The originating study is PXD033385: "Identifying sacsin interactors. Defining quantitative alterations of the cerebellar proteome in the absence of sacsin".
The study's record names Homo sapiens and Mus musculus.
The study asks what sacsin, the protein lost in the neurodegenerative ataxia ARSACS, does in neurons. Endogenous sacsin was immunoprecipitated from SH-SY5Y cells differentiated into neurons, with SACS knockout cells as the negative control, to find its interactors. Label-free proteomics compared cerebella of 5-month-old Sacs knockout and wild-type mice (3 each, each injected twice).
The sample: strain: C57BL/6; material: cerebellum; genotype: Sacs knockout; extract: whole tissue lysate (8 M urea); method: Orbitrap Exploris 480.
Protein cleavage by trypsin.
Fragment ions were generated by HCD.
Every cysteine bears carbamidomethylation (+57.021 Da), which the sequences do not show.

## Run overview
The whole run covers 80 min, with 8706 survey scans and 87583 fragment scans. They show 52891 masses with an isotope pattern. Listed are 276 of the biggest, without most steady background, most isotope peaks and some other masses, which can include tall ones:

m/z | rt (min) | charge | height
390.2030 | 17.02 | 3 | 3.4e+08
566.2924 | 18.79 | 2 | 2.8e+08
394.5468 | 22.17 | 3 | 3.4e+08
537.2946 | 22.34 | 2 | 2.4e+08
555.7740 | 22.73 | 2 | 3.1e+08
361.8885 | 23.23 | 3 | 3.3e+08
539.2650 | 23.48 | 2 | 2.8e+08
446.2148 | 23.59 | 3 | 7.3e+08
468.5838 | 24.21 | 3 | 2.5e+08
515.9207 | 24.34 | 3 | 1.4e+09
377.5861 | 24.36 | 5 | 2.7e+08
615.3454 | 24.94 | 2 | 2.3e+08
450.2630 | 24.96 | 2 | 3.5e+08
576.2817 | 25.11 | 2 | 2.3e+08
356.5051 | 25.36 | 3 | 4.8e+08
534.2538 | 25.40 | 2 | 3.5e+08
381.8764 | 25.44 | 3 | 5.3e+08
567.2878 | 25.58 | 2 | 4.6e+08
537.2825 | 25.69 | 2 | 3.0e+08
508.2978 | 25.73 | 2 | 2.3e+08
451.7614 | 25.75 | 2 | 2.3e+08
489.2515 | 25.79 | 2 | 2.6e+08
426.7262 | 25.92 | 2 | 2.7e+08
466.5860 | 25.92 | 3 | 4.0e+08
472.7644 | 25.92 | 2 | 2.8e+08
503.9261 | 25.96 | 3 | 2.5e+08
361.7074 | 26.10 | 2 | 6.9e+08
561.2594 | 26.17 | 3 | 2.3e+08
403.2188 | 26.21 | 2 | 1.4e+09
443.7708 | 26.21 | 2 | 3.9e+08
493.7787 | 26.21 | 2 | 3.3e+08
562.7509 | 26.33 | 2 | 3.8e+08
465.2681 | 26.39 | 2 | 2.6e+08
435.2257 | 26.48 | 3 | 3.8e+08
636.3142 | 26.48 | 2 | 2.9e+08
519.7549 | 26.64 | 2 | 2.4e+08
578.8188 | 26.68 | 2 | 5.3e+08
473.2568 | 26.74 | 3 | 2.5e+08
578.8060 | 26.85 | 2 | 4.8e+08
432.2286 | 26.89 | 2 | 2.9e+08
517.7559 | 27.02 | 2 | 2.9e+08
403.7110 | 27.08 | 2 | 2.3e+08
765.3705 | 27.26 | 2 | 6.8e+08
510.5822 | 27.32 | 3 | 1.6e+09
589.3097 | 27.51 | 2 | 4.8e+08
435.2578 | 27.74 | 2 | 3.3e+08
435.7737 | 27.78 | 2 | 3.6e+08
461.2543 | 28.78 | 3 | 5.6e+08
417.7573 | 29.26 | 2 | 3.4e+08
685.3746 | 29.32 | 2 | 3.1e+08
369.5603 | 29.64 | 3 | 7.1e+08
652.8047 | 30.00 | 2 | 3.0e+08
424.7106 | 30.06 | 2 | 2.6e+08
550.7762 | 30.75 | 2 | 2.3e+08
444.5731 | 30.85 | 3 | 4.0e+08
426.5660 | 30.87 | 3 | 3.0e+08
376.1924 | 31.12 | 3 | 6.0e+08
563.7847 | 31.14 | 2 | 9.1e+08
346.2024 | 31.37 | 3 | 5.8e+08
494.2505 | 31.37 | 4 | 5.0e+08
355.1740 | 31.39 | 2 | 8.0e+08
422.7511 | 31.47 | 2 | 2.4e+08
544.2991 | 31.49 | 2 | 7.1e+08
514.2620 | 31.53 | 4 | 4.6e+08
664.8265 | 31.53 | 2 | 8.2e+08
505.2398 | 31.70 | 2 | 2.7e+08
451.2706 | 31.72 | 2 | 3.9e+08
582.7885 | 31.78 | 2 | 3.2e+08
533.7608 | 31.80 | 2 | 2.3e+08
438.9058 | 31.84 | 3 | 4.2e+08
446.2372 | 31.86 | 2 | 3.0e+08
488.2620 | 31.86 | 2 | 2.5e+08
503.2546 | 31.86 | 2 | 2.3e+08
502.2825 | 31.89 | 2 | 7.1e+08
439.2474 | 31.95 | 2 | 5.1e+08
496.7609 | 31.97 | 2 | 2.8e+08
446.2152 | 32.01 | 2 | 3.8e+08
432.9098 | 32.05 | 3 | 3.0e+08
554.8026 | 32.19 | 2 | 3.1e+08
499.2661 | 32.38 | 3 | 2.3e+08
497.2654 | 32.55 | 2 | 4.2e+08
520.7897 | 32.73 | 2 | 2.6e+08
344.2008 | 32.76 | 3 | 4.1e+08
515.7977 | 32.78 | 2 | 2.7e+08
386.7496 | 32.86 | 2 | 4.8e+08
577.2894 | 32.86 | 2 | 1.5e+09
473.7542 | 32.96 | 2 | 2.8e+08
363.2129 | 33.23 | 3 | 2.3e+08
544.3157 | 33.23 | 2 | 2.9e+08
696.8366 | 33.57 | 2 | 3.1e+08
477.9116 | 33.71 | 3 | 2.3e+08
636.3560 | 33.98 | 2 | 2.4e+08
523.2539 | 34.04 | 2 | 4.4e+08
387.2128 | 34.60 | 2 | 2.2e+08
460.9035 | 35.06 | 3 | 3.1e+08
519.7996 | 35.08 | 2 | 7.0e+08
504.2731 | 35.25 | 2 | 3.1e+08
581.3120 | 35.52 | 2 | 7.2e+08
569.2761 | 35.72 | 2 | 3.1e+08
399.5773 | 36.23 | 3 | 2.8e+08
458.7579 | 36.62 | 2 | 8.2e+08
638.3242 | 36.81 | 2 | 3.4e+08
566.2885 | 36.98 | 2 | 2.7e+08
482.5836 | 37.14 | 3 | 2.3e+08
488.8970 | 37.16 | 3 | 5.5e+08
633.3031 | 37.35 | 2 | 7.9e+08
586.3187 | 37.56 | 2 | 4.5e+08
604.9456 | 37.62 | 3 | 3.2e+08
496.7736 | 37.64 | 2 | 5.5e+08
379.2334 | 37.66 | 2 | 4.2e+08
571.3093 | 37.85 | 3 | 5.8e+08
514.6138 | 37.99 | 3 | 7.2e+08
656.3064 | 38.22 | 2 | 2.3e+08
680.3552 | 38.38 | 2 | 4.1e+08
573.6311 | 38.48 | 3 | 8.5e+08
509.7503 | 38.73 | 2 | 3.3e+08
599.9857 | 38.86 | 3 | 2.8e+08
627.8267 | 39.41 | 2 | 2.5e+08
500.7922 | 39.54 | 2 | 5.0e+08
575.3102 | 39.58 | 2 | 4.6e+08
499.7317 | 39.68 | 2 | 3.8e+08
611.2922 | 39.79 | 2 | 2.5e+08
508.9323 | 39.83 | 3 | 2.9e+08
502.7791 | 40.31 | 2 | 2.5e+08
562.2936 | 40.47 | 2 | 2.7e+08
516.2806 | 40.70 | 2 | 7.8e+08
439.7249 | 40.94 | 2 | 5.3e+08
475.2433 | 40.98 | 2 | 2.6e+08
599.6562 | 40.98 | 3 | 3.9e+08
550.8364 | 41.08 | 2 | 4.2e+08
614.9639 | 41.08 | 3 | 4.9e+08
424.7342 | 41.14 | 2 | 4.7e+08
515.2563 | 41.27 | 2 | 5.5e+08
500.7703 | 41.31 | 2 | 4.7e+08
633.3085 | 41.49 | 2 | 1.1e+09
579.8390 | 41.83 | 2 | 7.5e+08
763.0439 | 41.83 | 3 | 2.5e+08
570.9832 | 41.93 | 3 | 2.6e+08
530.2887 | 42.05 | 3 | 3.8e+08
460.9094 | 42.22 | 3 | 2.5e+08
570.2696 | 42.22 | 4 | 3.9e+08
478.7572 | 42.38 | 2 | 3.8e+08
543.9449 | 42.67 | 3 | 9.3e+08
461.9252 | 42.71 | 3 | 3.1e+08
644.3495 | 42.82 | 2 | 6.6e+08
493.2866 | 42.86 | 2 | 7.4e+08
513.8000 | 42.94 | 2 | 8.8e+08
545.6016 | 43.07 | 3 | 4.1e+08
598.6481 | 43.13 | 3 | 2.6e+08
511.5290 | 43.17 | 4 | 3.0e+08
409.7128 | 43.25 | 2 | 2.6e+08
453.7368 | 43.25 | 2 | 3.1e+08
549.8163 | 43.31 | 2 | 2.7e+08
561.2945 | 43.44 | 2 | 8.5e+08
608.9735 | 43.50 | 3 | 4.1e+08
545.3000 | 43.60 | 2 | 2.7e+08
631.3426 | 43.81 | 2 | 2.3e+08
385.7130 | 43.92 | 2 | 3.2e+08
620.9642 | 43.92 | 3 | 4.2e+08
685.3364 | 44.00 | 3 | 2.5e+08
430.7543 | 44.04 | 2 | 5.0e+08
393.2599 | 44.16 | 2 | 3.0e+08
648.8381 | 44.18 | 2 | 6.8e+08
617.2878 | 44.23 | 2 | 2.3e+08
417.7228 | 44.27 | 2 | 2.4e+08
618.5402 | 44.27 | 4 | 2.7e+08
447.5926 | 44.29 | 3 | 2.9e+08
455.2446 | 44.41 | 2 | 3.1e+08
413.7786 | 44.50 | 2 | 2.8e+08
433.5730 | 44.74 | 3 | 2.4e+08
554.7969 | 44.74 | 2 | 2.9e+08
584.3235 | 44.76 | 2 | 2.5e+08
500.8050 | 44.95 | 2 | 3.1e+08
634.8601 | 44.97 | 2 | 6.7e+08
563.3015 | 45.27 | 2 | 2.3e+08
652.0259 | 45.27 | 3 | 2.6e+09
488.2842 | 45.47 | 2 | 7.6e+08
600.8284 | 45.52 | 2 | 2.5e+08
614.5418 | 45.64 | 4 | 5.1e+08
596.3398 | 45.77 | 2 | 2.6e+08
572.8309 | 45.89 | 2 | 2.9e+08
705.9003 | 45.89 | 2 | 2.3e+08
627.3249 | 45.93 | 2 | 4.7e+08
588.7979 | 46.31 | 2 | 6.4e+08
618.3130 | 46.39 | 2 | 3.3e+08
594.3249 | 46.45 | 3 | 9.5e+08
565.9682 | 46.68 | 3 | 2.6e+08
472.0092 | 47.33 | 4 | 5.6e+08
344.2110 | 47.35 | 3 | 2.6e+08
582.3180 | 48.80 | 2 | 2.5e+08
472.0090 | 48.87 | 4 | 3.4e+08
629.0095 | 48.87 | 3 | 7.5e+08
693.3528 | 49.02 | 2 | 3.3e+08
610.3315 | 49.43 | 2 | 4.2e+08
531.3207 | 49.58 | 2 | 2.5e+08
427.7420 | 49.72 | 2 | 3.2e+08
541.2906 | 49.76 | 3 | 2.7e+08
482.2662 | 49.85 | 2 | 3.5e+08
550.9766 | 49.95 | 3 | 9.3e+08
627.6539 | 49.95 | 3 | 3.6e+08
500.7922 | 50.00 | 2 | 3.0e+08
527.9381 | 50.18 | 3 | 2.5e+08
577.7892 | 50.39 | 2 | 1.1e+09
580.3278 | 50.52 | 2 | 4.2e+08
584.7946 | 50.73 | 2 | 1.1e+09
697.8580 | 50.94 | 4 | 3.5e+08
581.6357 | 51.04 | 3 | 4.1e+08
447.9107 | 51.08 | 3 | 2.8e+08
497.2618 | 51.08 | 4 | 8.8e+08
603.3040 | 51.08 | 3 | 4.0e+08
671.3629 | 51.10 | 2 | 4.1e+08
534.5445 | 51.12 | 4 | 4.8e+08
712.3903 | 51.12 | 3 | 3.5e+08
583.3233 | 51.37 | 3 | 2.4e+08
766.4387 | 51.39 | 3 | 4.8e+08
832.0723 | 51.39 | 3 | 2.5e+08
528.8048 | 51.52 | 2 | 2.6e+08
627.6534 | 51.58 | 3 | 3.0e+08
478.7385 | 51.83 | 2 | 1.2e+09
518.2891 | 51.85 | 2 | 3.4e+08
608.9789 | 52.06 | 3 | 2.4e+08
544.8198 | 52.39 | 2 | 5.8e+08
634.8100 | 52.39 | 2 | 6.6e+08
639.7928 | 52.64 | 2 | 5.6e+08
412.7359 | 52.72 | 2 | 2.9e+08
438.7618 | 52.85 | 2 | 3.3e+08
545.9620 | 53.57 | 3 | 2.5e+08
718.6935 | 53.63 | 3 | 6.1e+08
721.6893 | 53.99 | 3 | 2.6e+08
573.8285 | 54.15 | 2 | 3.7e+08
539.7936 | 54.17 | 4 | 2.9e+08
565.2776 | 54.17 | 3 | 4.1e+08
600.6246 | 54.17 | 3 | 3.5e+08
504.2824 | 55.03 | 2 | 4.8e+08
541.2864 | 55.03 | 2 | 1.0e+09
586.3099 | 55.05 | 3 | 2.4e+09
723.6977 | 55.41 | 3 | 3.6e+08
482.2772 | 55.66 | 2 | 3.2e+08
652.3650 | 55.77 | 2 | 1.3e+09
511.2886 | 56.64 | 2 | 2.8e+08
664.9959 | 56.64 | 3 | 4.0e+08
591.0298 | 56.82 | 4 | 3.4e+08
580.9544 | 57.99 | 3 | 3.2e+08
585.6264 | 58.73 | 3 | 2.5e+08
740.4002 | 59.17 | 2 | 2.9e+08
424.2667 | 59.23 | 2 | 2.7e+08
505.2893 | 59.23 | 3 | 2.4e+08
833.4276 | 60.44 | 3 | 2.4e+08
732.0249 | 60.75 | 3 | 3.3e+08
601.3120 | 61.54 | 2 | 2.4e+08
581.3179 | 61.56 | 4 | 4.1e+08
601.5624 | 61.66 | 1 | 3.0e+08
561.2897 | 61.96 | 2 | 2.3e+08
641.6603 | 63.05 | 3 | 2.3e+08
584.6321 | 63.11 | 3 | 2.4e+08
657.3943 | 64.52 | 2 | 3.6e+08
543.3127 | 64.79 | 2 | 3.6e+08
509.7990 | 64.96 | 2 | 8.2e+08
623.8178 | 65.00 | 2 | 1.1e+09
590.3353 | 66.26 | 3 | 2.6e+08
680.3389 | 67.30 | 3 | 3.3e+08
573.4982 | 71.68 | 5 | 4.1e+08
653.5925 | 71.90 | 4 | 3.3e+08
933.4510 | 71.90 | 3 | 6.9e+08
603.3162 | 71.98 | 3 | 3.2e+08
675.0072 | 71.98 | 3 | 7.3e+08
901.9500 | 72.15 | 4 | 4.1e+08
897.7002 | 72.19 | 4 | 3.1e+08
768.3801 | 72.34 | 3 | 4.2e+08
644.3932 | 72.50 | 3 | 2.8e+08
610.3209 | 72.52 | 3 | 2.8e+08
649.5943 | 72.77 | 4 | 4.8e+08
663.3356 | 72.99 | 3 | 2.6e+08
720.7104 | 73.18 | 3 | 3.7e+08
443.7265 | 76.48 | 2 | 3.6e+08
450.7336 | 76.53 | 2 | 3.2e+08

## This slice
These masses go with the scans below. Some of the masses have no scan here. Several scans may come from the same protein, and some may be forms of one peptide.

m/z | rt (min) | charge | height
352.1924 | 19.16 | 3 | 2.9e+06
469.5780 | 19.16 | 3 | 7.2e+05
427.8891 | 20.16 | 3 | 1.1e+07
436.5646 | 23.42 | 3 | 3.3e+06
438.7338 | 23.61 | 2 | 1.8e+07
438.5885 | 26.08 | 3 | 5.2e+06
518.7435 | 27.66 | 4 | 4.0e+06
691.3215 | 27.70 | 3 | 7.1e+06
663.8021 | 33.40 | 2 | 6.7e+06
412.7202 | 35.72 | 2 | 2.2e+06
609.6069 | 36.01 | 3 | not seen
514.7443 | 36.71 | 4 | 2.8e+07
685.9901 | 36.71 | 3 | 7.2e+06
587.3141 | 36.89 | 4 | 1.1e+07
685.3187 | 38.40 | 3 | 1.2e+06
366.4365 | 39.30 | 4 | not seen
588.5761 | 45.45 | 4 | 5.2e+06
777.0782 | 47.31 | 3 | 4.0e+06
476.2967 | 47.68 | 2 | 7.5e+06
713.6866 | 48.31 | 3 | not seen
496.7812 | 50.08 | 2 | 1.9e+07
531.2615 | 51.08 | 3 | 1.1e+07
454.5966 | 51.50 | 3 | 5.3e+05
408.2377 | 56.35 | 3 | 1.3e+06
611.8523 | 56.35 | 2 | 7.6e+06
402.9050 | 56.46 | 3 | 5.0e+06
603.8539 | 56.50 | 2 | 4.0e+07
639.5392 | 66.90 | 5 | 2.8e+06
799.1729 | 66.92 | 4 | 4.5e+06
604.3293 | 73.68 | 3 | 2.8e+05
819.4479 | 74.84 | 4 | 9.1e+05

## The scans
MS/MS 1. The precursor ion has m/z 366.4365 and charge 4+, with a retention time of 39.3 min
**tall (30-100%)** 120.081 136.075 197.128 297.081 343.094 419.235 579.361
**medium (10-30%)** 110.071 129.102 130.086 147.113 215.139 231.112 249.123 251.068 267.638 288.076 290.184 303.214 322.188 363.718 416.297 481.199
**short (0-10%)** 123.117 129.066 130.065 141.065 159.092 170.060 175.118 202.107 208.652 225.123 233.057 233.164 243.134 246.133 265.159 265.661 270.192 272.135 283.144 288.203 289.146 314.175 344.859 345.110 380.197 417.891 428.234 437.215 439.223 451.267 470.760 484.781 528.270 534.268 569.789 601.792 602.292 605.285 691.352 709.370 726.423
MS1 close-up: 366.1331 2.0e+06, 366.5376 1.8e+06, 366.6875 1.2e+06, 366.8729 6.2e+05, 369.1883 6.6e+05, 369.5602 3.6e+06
Plausible peptides:
  FLM[+15.9949]DLRHPDFR (prob. 99%)
From: Isoform 2 of Syntaxin-binding protein 1 (Stxbp1, O08599-2)
Matched peaks:
m/z 110.071: imm H
m/z 120.081: imm F
m/z 175.118: y1
m/z 233.164: a2
m/z 267.638: y4^2
m/z 314.175: y7^3
m/z 322.188: y2
m/z 380.197: a3
m/z 437.215: y3
m/z 439.223: y10^3
m/z 470.760: y7^2
m/z 528.270: y8^2
m/z 534.268: y4
m/z 569.789: y9-CH4SO^2
m/z 601.792: y9^2

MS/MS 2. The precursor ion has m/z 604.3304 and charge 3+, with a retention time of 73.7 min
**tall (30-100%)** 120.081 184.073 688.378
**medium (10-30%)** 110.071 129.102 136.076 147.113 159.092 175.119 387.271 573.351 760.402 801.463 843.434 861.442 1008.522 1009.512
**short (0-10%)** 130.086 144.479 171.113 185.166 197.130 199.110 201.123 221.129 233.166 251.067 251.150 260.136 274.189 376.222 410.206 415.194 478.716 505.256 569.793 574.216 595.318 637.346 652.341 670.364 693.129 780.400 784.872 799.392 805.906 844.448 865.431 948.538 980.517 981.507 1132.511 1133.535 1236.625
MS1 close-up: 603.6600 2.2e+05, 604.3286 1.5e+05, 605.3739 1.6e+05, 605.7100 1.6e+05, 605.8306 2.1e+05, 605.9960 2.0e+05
Plausible peptides:
  FLRDLDTFLDWLVR with an M+2 precursor (prob. 99%)
From: Spectrin beta chain (Sptbn4, Q8VIE5)
Matched peaks:
m/z 120.081: imm F
m/z 159.092: imm W
m/z 175.119: y1
m/z 233.166: a2
m/z 274.189: y2
m/z 387.271: y3
m/z 573.351: y4
m/z 670.364: y5-H2O
m/z 688.378: y5
m/z 760.402: b6
m/z 801.463: y6
m/z 843.434: b7-H2O
m/z 861.442: b7
m/z 948.538: y7
m/z 980.517: a8
m/z 1008.522: b8
m/z 1236.625: b10

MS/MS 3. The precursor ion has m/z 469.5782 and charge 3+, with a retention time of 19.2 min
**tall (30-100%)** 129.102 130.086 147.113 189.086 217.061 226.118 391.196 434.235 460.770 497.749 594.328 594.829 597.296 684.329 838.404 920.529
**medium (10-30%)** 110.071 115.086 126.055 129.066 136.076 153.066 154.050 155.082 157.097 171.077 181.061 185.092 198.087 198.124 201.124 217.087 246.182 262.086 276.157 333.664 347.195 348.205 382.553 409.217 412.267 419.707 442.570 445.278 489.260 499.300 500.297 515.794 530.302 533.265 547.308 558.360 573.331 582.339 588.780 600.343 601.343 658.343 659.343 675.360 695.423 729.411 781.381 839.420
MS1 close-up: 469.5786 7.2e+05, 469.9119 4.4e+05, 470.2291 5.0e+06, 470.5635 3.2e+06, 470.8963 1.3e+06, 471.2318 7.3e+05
Plausible peptides:
  M[+15.9949]NPQPQHIAQVK (prob. 99%)
From: Mast/stem cell growth factor receptor Kit (Kit, P05532)
Matched peaks:
m/z 110.071: imm H
m/z 129.102: y1-H2O
m/z 130.086: y1-NH3
m/z 147.113: y1
m/z 198.087: b2-CH4SO
m/z 246.182: y2
m/z 262.086: b2
m/z 382.553: y10^3
m/z 445.278: y4
m/z 460.770: y8^2
m/z 558.360: y5
m/z 573.331: y10^2
m/z 675.360: internal PQHIAQ
m/z 695.423: y6
m/z 920.529: y8

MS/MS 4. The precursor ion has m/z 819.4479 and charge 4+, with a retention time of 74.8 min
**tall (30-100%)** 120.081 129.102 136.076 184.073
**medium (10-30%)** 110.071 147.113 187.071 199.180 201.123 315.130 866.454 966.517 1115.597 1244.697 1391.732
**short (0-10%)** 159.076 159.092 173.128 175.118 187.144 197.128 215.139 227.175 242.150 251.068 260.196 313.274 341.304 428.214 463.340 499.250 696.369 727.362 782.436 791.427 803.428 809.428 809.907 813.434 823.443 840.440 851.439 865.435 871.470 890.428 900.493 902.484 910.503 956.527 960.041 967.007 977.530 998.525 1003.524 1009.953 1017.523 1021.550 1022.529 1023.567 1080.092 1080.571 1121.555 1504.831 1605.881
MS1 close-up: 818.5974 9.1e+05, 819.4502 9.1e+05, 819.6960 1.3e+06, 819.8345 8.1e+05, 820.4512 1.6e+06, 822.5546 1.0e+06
Plausible peptides:
  DAQIADILSTAGTVVTITIM[+15.9949]PTFIFEHIIK (prob. 99%)
From: Syntenin-1 (Sdcbp, O08992)
Matched peaks:
m/z 110.071: imm H
m/z 120.081: imm F
m/z 129.102: y1-H2O
m/z 147.113: y1
m/z 159.076: a2
m/z 187.071: b2
m/z 187.144: y3^2
m/z 260.196: y2
m/z 315.130: b3
m/z 428.214: b4
m/z 499.250: b5
m/z 696.369: y11^2
m/z 727.362: b7
m/z 803.428: y13^2
m/z 840.440: b8
m/z 910.503: y15^2
m/z 960.041: y16^2
m/z 1080.092: y19-NH3^2
m/z 1115.597: y20-NH3^2
m/z 1244.697: y10
m/z 1391.732: y11
m/z 1504.831: y12
m/z 1605.881: y13

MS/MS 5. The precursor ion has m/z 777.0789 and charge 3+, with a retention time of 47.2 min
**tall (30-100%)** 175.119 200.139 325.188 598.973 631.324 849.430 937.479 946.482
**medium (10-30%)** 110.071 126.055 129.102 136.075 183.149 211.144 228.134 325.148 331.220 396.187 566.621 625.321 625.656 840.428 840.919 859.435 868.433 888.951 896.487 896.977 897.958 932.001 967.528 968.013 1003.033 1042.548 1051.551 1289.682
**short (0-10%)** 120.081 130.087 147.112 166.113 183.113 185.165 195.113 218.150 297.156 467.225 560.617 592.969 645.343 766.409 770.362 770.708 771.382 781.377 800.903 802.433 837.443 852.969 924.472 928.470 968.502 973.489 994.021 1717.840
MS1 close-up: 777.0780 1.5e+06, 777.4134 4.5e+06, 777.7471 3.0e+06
Plausible peptides:
  NLPLPPPPPPRGGDLMAYDRR (prob. 90%)
From: Heterogeneous nuclear ribonucleoprotein K (Hnrnpk, P61979)
Matched peaks:
m/z 136.075: imm Y
m/z 166.113: y2^2
m/z 175.119: y1
m/z 183.149: internal LP-CO
m/z 195.113: internal PP
m/z 200.139: a2
m/z 211.144: internal LP
m/z 228.134: b2
m/z 325.188: b3
m/z 331.220: y2
m/z 800.903: y14^2
m/z 840.428: y15-H2O^2
m/z 840.919: y15-NH3^2
m/z 849.430: y15^2
m/z 888.951: y16-H2O^2
m/z 897.958: y16^2
m/z 924.472: y7
m/z 937.479: y17-H2O^2
m/z 946.482: y17^2
m/z 994.021: y18-H2O^2
m/z 1003.033: y18^2
m/z 1042.548: y19-H2O^2
m/z 1051.551: y19^2

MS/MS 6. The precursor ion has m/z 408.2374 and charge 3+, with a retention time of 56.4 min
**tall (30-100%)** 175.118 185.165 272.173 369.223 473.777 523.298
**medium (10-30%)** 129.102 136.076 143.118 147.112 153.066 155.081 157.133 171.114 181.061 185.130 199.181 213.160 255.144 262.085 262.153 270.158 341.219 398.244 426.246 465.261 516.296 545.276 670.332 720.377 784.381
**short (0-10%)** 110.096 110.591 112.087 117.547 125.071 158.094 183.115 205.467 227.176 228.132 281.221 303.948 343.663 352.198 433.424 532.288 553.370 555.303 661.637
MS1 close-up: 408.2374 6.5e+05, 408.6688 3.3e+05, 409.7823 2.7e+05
Plausible peptides:
  LVLLNM[+15.9949]PGPPR (prob. 99%)
From: Solute carrier family 12 member 5 (Slc12a5, Q91V14) (or a close relative)
Matched peaks:
m/z 112.087: imm R-NH3
m/z 155.081: internal PG
m/z 158.094: y1-NH3
m/z 175.118: y1
m/z 185.165: a2
m/z 199.181: internal LL-CO
m/z 213.160: b2
m/z 227.176: internal LL
m/z 228.132: internal LN
m/z 255.144: y2-NH3
m/z 262.085: internal NM[+15.9949]
m/z 262.153: y5^2
m/z 272.173: y2
m/z 341.219: internal LLN
m/z 352.198: y3-NH3
m/z 369.223: y3
m/z 426.246: y4
m/z 523.298: y5
m/z 553.370: b5
m/z 555.303: y10^2
m/z 670.332: y6
m/z 720.377: y7-CH4SO
m/z 784.381: y7

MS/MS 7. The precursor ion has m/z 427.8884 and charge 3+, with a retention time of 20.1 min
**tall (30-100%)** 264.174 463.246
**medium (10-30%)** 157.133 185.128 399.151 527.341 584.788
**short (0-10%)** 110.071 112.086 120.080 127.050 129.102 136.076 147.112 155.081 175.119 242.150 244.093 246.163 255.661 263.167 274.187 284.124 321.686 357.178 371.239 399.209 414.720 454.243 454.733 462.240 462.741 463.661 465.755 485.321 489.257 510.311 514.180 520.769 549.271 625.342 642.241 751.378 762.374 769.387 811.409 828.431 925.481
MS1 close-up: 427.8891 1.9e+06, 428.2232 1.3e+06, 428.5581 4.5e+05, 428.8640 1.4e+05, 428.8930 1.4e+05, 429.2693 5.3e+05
Plausible peptides:
  LAGDPGEDPRVR (prob. 99%)
From: Chronophin (Pdxp, P60487)
Matched peaks:
m/z 112.086: imm R-NH3
m/z 155.081: internal PG
m/z 157.133: a2
m/z 175.119: y1
m/z 185.128: b2
m/z 242.150: b3
m/z 244.093: internal AGD
m/z 255.661: y4-NH3^2
m/z 264.174: y4^2
m/z 274.187: y2
m/z 284.124: internal PGE
m/z 321.686: y5^2
m/z 357.178: b4
m/z 399.151: internal DPGE
m/z 414.720: y7^2
m/z 454.243: y8-H2O^2
m/z 454.733: y8-NH3^2
m/z 463.246: y8^2
m/z 510.311: y4-NH3
m/z 527.341: y4
m/z 549.271: y10^2
m/z 584.788: y11^2
m/z 625.342: y5-NH3
m/z 811.409: y7-NH3
m/z 828.431: y7
m/z 925.481: y8

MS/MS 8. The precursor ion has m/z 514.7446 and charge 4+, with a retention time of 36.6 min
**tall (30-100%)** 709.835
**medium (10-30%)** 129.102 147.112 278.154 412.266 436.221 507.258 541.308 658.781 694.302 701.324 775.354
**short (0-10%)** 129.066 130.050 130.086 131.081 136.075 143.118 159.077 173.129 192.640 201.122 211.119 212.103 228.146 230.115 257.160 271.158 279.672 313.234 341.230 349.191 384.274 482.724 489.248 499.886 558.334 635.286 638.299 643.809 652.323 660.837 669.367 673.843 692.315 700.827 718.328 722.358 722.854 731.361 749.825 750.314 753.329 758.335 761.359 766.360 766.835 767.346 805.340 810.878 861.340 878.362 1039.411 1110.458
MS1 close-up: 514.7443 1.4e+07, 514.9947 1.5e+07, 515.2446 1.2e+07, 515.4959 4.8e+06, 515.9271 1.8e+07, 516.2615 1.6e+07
Plausible peptides:
  ARLAEQAERYDDMASAMK (prob. 99%)
From: 14-3-3 protein eta (Ywhah, P68510)
Matched peaks:
m/z 129.102: y1-H2O
m/z 130.086: y1-NH3
m/z 131.081: internal AS-CO
m/z 136.075: imm Y
m/z 147.112: y1
m/z 159.077: internal AS
m/z 211.119: b2-NH3
m/z 212.103: internal ASA-H2O
m/z 228.146: b2
m/z 230.115: internal ASA
m/z 271.158: b5^2
m/z 278.154: y2
m/z 313.234: a3
m/z 341.230: b3
m/z 349.191: y3
m/z 384.274: a4
m/z 412.266: b4
m/z 436.221: y4
m/z 489.248: y5-H2O
m/z 507.258: y5
m/z 541.308: b5
m/z 638.299: y6
m/z 643.809: b11-NH3^2
m/z 652.323: b11^2
m/z 658.781: y11^2
m/z 669.367: b6
m/z 694.302: y12^2
m/z 700.827: b12-H2O^2
m/z 701.324: b12-NH3^2
m/z 709.835: b12^2
m/z 749.825: y13-NH3^2
m/z 753.329: y7
m/z 758.335: y13^2
m/z 766.360: b13-H2O^2
m/z 766.835: b13-NH3^2
m/z 775.354: b13^2
m/z 810.878: b14^2

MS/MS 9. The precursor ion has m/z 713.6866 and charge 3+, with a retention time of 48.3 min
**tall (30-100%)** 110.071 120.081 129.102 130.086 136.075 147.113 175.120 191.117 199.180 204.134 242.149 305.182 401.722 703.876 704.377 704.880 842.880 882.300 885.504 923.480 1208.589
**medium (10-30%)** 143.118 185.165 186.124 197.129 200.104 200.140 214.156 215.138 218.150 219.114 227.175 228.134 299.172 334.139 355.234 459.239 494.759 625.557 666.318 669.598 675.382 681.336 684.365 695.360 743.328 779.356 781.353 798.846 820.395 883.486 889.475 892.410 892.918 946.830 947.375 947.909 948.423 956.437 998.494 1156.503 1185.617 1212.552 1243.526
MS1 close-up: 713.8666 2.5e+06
Plausible peptides: unknown

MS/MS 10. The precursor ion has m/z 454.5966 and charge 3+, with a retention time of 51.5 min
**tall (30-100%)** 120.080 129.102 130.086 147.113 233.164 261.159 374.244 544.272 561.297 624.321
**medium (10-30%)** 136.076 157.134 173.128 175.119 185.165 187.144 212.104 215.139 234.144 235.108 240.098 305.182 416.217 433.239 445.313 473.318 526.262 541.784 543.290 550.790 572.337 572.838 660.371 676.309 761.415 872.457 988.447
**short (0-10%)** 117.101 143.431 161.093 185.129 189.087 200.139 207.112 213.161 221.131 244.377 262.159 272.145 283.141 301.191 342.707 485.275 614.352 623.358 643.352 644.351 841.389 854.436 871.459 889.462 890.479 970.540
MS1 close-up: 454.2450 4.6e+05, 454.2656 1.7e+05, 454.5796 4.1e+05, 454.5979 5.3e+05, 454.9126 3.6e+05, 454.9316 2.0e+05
Plausible peptides:
  LFLVQTVQQASK (prob. 99%)
From: Latexin (Lxn, P70202)
Matched peaks:
m/z 120.080: imm F
m/z 129.102: y1-H2O
m/z 130.086: y1-NH3
m/z 147.113: y1
m/z 185.165: internal LV-CO
m/z 213.161: internal LV
m/z 233.164: a2
m/z 234.144: y2
m/z 261.159: b2
m/z 272.145: y5-H2O^2
m/z 305.182: y3
m/z 374.244: b3
m/z 416.217: y4-NH3
m/z 433.239: y4
m/z 473.318: b4
m/z 543.290: y5-H2O
m/z 544.272: y5-NH3
m/z 561.297: y5
m/z 660.371: y6
m/z 761.415: y7
m/z 871.459: y8-H2O
m/z 872.457: y8-NH3
m/z 970.540: y9-H2O

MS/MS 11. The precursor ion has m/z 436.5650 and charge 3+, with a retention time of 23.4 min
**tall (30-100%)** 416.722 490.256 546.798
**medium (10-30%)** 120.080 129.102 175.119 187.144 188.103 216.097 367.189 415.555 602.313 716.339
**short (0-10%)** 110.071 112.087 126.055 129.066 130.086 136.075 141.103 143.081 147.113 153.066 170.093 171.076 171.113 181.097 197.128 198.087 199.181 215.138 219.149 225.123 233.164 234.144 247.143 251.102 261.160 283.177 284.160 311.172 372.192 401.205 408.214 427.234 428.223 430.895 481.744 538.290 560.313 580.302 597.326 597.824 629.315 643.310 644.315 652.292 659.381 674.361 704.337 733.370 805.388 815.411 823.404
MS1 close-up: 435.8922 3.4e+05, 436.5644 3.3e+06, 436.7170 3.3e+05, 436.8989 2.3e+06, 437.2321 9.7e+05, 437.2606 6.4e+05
Plausible peptides:
  NTLFVSNNSRR (prob. 99%)
From: Chronophin (Pdxp, P60487)
Matched peaks:
m/z 112.087: imm R-NH3
m/z 120.080: imm F
m/z 175.119: y1
m/z 187.144: internal TL-CO
m/z 188.103: a2
m/z 197.128: internal TL-H2O
m/z 198.087: b2-H2O
m/z 215.138: internal TL
m/z 216.097: b2
m/z 219.149: internal FV-CO
m/z 233.164: internal LF-CO
m/z 247.143: internal FV
m/z 261.160: internal LF
m/z 311.172: b3-H2O
m/z 367.189: y6^2
m/z 408.214: y7-NH3^2
m/z 416.722: y7^2
m/z 481.744: y8-NH3^2
m/z 490.256: y8^2
m/z 538.290: y9-NH3^2
m/z 546.798: y9^2
m/z 597.326: y10^2
m/z 597.824: y10^2 13C
m/z 629.315: y5-NH3
m/z 716.339: y6-NH3
m/z 733.370: y6
m/z 815.411: y7-NH3

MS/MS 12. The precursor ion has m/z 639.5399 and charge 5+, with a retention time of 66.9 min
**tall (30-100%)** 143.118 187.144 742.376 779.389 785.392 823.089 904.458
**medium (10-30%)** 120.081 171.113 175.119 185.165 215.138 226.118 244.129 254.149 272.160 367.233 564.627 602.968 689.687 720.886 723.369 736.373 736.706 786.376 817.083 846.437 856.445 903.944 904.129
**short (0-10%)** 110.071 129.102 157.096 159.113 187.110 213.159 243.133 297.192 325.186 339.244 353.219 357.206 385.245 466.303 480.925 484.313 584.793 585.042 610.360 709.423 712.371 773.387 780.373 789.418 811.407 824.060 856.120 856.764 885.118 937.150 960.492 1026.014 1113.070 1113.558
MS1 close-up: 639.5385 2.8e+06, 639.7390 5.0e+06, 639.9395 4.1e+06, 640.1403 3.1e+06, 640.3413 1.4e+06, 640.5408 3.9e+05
Plausible peptides:
  GLTIVGSVLEGTFLDNHPQAQRAEESIRR (prob. 99%)
From: Solute carrier family 12 member 5 (Slc12a5, Q91V14)
Matched peaks:
m/z 110.071: imm H
m/z 120.081: imm F
m/z 129.102: internal VG-CO
m/z 143.118: a2
m/z 157.096: internal VG
m/z 171.113: b2
m/z 175.119: y1
m/z 185.165: internal IV-CO
m/z 187.144: internal LT-CO
m/z 213.159: internal IV
m/z 215.138: internal LT
m/z 226.118: internal PQ
m/z 243.133: internal LE
m/z 244.129: internal VGS
m/z 254.149: b3-H2O
m/z 272.160: b3
m/z 367.233: b4-H2O
m/z 385.245: b4
m/z 466.303: b5-H2O
m/z 480.925: y12^3
m/z 484.313: b5
m/z 564.627: y14^3
m/z 602.968: y15^3
m/z 610.360: b7-H2O
m/z 689.687: y17^3
m/z 709.423: b8-H2O
m/z 712.371: y12-NH3^2
m/z 720.886: y12^2
m/z 723.369: y18^3
m/z 742.376: y19^3
m/z 785.392: y20^3
m/z 789.418: y6
m/z 823.089: y21^3
m/z 846.437: y14^2
m/z 885.118: y23^3
m/z 903.944: y15^2
m/z 904.129: y24^3
m/z 904.458: y24^3 13C
m/z 937.150: y25^3
m/z 960.492: y16^2
m/z 1113.070: y19^2

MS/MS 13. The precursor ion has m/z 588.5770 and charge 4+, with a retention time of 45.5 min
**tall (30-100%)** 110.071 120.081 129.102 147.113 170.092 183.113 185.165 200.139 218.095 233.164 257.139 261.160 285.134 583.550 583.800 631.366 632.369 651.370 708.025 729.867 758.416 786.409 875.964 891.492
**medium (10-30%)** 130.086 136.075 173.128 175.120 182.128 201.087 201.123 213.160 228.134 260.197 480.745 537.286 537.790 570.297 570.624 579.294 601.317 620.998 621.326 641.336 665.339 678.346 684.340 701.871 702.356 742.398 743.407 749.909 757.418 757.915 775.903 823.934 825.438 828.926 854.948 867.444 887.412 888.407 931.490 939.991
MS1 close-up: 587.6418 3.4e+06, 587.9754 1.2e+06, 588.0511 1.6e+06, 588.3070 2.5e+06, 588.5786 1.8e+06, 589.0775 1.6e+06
Plausible peptides:
  LFLVQTVQQASKEDIPGRGHK (prob. 90%)
From: Latexin (Lxn, P70202)
Matched peaks:
m/z 110.071: imm H
m/z 120.081: imm F
m/z 129.102: y1-H2O
m/z 130.086: y1-NH3
m/z 147.113: y1
m/z 233.164: a2
m/z 261.160: b2
m/z 537.286: y5-NH3
m/z 651.370: y6
m/z 775.903: y14^2
m/z 825.438: y15^2
m/z 867.444: y16-NH3^2
m/z 875.964: y16^2
m/z 939.991: y17^2

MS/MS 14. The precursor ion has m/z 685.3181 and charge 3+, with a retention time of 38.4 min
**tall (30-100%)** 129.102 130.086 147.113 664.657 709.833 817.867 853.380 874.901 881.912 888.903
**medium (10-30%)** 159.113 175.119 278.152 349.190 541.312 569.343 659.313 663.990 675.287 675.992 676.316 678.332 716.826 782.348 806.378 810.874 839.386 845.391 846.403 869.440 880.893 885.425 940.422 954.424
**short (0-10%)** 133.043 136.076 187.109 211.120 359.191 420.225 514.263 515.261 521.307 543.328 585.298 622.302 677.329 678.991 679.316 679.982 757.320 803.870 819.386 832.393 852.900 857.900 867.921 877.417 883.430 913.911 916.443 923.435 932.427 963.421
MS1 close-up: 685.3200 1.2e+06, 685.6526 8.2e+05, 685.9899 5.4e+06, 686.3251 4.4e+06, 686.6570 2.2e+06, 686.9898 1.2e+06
Plausible peptides:
  ARLAEQAERYDDM[+15.9949]AS[-18.0106]AMK (prob. 35%)
From: 14-3-3 protein eta (Ywhah, P68510), if the peptide is right
Matched peaks:
m/z 129.102: y1-H2O
m/z 130.086: y1-NH3
m/z 136.076: imm Y
m/z 147.113: y1
m/z 211.120: b2-NH3
m/z 278.152: y2
m/z 349.190: y3
m/z 541.312: b5
m/z 663.990: precursor-CH4SO^3
m/z 679.316: precursor-H2O^3
m/z 709.833: b12^2
m/z 757.320: y13^2
m/z 853.380: b15^2
m/z 869.440: b8
m/z 881.912: y16-CH4SO^2
m/z 888.903: b16^2
m/z 913.911: y16^2
m/z 954.424: b17^2

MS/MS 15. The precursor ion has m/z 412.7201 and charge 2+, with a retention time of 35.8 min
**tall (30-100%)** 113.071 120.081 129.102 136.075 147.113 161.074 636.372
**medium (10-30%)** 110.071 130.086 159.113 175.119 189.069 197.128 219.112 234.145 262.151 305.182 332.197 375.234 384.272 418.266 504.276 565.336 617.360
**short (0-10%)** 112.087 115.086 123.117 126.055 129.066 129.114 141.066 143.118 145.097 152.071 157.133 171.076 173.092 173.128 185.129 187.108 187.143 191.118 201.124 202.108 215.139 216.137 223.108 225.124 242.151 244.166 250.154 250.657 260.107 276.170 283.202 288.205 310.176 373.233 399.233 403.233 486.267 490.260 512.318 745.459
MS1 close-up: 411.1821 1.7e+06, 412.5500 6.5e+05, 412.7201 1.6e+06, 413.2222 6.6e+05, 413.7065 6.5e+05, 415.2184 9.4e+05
Plausible peptides:
  GMAFLASK (prob. 99%)
From: Mast/stem cell growth factor receptor Kit (Kit, P05532) (or a close relative)
Matched peaks:
m/z 120.081: imm F
m/z 129.102: y1-H2O
m/z 130.086: y1-NH3
m/z 147.113: y1
m/z 161.074: a2
m/z 189.069: b2
m/z 201.124: y4-NH3^2
m/z 216.137: y2-H2O
m/z 234.145: y2
m/z 260.107: b3
m/z 305.182: y3
m/z 310.176: y6-NH3^2
m/z 332.197: internal AFL
m/z 403.233: internal AFLA
m/z 418.266: y4
m/z 565.336: y5
m/z 636.372: y6

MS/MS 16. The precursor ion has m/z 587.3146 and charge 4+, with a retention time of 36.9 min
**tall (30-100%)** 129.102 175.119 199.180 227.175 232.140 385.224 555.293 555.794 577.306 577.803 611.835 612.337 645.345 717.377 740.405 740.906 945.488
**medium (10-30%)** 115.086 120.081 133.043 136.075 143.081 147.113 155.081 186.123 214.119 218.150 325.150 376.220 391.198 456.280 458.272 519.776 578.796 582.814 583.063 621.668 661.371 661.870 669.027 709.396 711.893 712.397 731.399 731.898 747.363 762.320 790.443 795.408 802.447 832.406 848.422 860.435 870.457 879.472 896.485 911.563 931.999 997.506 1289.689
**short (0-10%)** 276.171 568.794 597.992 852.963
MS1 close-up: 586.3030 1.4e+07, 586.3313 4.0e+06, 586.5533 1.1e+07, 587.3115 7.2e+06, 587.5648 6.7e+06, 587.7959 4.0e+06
Plausible peptides:
  QAAAAAASTSVKPIFSRDLNEAK (prob. 90%)
From: NADH dehydrogenase [ubiquinone] 1 alpha subcomplex subunit 6 (Ndufa6, Q9CQZ5)
Matched peaks:
m/z 120.081: imm F
m/z 129.102: y1-H2O
m/z 147.113: y1
m/z 214.119: internal AAA
m/z 218.150: y2
m/z 325.150: b4-NH3
m/z 555.293: b7
m/z 577.803: b13^2
m/z 582.814: precursor-H2O^4
m/z 583.063: precursor-NH3^4
m/z 597.992: y16^3
m/z 621.668: y17^3
m/z 645.345: y11^2
m/z 669.027: y19^3
m/z 709.396: y12^2
m/z 802.447: y14^2
m/z 852.963: y15^2
m/z 896.485: y16^2
m/z 931.999: y17^2
m/z 1289.689: y11

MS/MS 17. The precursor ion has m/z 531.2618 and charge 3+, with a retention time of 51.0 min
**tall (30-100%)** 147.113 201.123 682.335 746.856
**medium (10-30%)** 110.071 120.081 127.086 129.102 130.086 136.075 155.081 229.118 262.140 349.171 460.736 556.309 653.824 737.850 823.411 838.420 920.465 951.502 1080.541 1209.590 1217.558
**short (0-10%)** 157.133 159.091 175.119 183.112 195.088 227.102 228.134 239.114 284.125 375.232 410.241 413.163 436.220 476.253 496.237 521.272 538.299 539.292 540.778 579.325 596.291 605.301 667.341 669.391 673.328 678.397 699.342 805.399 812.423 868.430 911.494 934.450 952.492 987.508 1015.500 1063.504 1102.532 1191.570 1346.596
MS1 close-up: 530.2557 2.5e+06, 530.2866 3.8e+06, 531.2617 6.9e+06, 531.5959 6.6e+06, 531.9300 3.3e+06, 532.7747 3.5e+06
Plausible peptides:
  VEGPEEIRWFSDK (prob. 99%)
From: Citramalyl-CoA lyase, mitochondrial (Clybl, Q8R4N0)
Matched peaks:
m/z 120.081: imm F
m/z 127.086: internal GP-CO
m/z 129.102: y1-H2O
m/z 130.086: y1-NH3
m/z 147.113: y1
m/z 155.081: internal GP
m/z 159.091: imm W
m/z 201.123: a2
m/z 227.102: internal PE
m/z 229.118: b2
m/z 262.140: y2
m/z 284.125: internal EGP
m/z 349.171: y3
m/z 413.163: internal EGPE
m/z 436.220: y10^3
m/z 476.253: y7^2
m/z 496.237: y4
m/z 540.778: y8^2
m/z 596.291: y9-H2O^2
m/z 605.301: y9^2
m/z 653.824: y10^2
m/z 673.328: y11-H2O^2
m/z 682.335: y11^2
m/z 737.850: y12-H2O^2
m/z 746.856: y12^2
m/z 838.420: y6
m/z 951.502: y7
m/z 1080.541: y8
m/z 1191.570: y9-H2O
m/z 1209.590: y9

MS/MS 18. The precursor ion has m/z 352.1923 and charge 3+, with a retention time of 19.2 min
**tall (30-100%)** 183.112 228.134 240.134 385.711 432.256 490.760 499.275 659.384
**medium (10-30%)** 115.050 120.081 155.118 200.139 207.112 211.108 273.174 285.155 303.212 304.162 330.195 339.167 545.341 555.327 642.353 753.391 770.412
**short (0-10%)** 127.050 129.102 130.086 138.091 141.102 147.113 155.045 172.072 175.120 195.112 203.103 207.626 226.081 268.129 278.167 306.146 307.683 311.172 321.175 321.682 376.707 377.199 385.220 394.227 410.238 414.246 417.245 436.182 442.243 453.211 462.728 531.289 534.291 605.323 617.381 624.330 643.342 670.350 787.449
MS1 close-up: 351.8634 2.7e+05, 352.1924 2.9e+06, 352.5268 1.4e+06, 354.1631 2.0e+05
Plausible peptides: unassigned

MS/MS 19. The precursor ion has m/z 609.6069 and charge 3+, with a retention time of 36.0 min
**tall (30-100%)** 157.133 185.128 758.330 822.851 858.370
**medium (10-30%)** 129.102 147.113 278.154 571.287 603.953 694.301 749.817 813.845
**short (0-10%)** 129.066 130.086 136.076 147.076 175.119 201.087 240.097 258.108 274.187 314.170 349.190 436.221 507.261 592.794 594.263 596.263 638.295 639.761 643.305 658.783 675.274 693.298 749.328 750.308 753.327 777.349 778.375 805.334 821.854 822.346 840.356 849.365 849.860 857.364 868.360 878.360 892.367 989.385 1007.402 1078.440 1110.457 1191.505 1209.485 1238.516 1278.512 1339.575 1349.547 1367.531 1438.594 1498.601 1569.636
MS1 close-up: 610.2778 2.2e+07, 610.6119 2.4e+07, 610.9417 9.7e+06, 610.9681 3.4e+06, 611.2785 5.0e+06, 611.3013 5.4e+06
Plausible peptides:
  LAEQAE[-18.0106]RYDDM[+15.9949]ASAMK (prob. 35%)
  LAEQAERYD[-18.0106]DM[+15.9949]ASAMK (prob. 25%)
  LAEQAERYDD[-18.0106]M[+15.9949]ASAMK (prob. 25%)
From: 14-3-3 protein eta (Ywhah, P68510)
Matched peaks (first sequence):
m/z 129.102: y1-H2O
m/z 130.086: y1-NH3
m/z 136.076: imm Y
m/z 147.113: y1
m/z 157.133: a2
m/z 185.128: b2
m/z 278.154: y2
m/z 314.170: b3
m/z 349.190: y3
m/z 436.221: y4
m/z 507.261: y5
m/z 693.298: y12^2
m/z 821.854: y14^2
m/z 857.364: y15^2

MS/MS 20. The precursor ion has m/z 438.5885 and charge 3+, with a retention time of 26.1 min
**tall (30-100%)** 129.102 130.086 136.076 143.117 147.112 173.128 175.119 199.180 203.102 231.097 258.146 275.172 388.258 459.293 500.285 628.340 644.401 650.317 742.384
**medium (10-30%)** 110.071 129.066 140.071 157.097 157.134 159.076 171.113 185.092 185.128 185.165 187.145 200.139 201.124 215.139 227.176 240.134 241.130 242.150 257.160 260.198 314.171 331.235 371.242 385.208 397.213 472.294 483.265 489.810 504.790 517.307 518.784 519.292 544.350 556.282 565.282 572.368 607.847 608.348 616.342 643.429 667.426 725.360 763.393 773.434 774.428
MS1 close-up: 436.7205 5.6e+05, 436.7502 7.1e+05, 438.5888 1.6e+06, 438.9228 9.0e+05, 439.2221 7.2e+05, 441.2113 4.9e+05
Plausible peptides:
  TRLEQNLALQK (prob. 99%)
From: Spectrin beta chain (Sptbn4, Q8VIE5)
Matched peaks:
m/z 129.102: y1-H2O
m/z 130.086: y1-NH3
m/z 147.112: y1
m/z 241.130: b2-NH3
m/z 257.160: y2-H2O
m/z 258.146: y2-NH3
m/z 275.172: y2
m/z 371.242: b3
m/z 388.258: y3
m/z 459.293: y4
m/z 483.265: b4-NH3
m/z 500.285: b4
m/z 572.368: y5
m/z 628.340: b5
m/z 725.360: b6-NH3
m/z 742.384: b6

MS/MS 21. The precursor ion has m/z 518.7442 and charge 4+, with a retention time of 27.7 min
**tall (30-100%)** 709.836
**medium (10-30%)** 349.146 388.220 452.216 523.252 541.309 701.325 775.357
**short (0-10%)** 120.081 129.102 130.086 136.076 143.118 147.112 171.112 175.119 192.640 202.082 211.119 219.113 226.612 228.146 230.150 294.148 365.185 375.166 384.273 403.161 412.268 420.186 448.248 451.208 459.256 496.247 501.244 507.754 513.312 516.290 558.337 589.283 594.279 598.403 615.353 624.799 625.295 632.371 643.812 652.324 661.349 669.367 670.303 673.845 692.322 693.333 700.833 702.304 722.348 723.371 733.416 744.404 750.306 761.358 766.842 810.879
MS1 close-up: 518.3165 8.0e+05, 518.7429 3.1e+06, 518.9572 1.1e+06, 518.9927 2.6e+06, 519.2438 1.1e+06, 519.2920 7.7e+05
Relative to scan 8, the neutral mass is about 16.00 Da heavier. The peaks in common include that scan's b4, b5, b6, b11^2, b12^2, b13^2, b14^2 and y1. Moved by the same mass, divided by the ion's charge: that scan's y2 to 294.148, y3 to 365.185, y4 to 452.216, y5 to 523.252, y12^2 to 702.304.
Plausible peptides:
  ARLAEQAERYDDMASAM[+15.9949]K (prob. 99%)
From: 14-3-3 protein eta (Ywhah, P68510)
Matched peaks:
m/z 129.102: y1-H2O
m/z 130.086: y1-NH3
m/z 136.076: imm Y
m/z 147.112: y1
m/z 211.119: b2-NH3
m/z 226.612: y4^2
m/z 228.146: b2
m/z 230.150: y2-CH4SO
m/z 294.148: y2
m/z 365.185: y3
m/z 384.273: a4
m/z 388.220: y4-CH4SO
m/z 412.268: b4
m/z 452.216: y4
m/z 459.256: y5-CH4SO
m/z 513.312: a5
m/z 523.252: y5
m/z 541.309: b5
m/z 643.812: b11-NH3^2
m/z 652.324: b11^2
m/z 669.367: b6
m/z 670.303: y12-CH4SO^2
m/z 700.833: b12-H2O^2
m/z 701.325: b12-NH3^2
m/z 702.304: y12^2
m/z 709.836: b12^2
m/z 766.842: b13-NH3^2
m/z 775.357: b13^2
m/z 810.879: b14^2

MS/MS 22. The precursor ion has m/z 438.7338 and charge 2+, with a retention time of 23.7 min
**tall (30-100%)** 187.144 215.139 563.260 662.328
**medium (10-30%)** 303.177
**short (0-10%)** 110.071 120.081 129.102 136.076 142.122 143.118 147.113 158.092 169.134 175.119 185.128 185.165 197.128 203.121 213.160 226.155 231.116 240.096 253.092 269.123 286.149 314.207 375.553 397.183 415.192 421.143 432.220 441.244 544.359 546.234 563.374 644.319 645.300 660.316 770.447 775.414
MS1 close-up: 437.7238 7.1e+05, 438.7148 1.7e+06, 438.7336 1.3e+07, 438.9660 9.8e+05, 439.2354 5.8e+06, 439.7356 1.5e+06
Plausible peptides:
  TLVMEQR (prob. 99%)
From: Solute carrier family 12 member 5 (Slc12a5, Q91V14)
Matched peaks:
m/z 158.092: y1-NH3
m/z 175.119: y1
m/z 185.165: internal LV-CO
m/z 187.144: a2
m/z 197.128: b2-H2O
m/z 203.121: internal VM-CO
m/z 213.160: internal LV
m/z 215.139: b2
m/z 231.116: internal VM
m/z 286.149: y2-NH3
m/z 303.177: y2
m/z 314.207: b3
m/z 415.192: y3-NH3
m/z 432.220: y3
m/z 546.234: y4-NH3
m/z 563.260: y4
m/z 644.319: y5-H2O
m/z 645.300: y5-NH3
m/z 662.328: y5
m/z 775.414: y6

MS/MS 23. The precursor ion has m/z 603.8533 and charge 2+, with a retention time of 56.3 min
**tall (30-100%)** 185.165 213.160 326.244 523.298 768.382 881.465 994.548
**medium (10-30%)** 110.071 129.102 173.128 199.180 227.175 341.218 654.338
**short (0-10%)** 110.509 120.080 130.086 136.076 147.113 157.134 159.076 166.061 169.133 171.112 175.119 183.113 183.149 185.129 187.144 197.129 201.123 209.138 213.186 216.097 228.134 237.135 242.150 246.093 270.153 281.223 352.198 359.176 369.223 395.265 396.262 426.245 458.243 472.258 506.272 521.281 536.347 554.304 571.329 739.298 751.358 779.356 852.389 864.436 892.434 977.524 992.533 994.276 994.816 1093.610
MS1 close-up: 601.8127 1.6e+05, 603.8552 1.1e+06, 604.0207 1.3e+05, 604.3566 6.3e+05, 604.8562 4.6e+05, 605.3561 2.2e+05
Relative to scan 6, this peptide measures about 16.00 Da lighter. Shared peaks include scan 6's b2, y1, y3, y4 and y5. Shifted by that mass: that scan's y6 to 654.338, y7 to 768.382.
Plausible peptides:
  LVLLNMPGPPR (prob. 99%)
From: Solute carrier family 12 member 5 (Slc12a5, Q91V14) (or a close relative)
Matched peaks:
m/z 175.119: y1
m/z 185.165: a2
m/z 199.180: internal LL-CO
m/z 213.160: b2
m/z 227.175: internal LL
m/z 228.134: internal LN
m/z 246.093: internal NM
m/z 326.244: b3
m/z 341.218: internal LLN
m/z 352.198: y3-NH3
m/z 359.176: internal LNM
m/z 369.223: y3
m/z 426.245: y4
m/z 472.258: internal LLNM
m/z 506.272: y5-NH3
m/z 523.298: y5
m/z 536.347: b5-NH3
m/z 654.338: y6
m/z 751.358: y7-NH3
m/z 768.382: y7
m/z 864.436: y8-NH3
m/z 881.465: y8
m/z 977.524: y9-NH3
m/z 994.548: y9
m/z 1093.610: y10

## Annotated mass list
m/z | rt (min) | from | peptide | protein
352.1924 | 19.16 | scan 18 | unknown | -
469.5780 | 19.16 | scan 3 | M[+15.9949]NPQPQHIAQVK | Kit
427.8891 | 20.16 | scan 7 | LAGDPGEDPRVR | Pdxp
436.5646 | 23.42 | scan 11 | NTLFVSNNSRR | Pdxp
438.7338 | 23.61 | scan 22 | TLVMEQR | Slc12a5
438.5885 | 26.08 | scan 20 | TRLEQNLALQK | Sptbn4
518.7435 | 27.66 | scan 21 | ARLAEQAERYDDMASAM[+15.9949]K | Ywhah
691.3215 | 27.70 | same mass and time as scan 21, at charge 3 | ARLAEQAERYDDMASAM[+15.9949]K | Ywhah
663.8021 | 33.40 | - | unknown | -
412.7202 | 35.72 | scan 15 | GMAFLASK | Kit (or a close relative)
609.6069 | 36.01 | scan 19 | LAEQAE[-18.0106]RYDDM[+15.9949]ASAMK (site uncertain) | Ywhah
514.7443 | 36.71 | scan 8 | ARLAEQAERYDDMASAMK | Ywhah
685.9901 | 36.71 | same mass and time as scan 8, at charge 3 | ARLAEQAERYDDMASAMK | Ywhah
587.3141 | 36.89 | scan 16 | QAAAAAASTSVKPIFSRDLNEAK | Ndufa6
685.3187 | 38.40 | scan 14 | ARLAEQAERYDDM[+15.9949]AS[-18.0106]AMK (only a guess) | Ywhah, if the peptide is right
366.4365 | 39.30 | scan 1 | FLM[+15.9949]DLRHPDFR | Stxbp1
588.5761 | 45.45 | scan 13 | LFLVQTVQQASKEDIPGRGHK | Lxn
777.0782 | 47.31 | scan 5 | NLPLPPPPPPRGGDLMAYDRR | Hnrnpk
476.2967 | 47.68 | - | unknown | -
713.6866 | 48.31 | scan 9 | unknown | -
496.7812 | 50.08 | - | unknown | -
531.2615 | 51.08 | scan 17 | VEGPEEIRWFSDK | Clybl
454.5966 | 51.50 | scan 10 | LFLVQTVQQASK | Lxn
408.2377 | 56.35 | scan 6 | LVLLNM[+15.9949]PGPPR | Slc12a5 (or a close relative)
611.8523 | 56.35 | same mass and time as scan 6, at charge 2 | LVLLNM[+15.9949]PGPPR | Slc12a5 (or a close relative)
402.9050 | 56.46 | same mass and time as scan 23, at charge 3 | LVLLNMPGPPR | Slc12a5 (or a close relative)
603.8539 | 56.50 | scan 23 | LVLLNMPGPPR | Slc12a5 (or a close relative)
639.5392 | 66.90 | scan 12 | GLTIVGSVLEGTFLDNHPQAQRAEESIRR | Slc12a5
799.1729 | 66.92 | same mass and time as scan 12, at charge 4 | GLTIVGSVLEGTFLDNHPQAQRAEESIRR | Slc12a5
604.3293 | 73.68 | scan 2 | FLRDLDTFLDWLVR with an M+2 precursor | Sptbn4
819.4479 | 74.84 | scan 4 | DAQIADILSTAGTVVTITIM[+15.9949]PTFIFEHIIK | Sdcbp

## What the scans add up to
- Scans 2 and 20: 2 peptides of Spectrin beta chain (Sptbn4, Q8VIE5). These scans cover residues 530-540 and 1089-1102 of its 2561 residues.
- Scans 3 and 15: 2 peptides of Mast/stem cell growth factor receptor Kit (Kit, P05532). These scans cover residues 250-261 and 781-788 of its 979 residues. 1 of the peptides could also come from a close relative.
- Scans 6, 12, 22 and 23: 3 peptides of Solute carrier family 12 member 5 (Slc12a5, Q91V14). These scans cover residues 726-754, 929-935 and 1091-1101 of its 1138 residues. 1 of the peptides could also come from a close relative.
- Scans 7 and 11: 2 peptides of Chronophin (Pdxp, P60487). These scans cover residues 53-63 and 129-140 of its 292 residues.
- Scans 8, 19 and 21: 2 peptides of 14-3-3 protein eta (Ywhah, P68510). These scans cover residues 11-28 of its 246 residues. Scan 14 may belong here too.
- Scans 10 and 13: 2 peptides of Latexin (Lxn, P70202). These scans cover residues 31-51 of its 222 residues.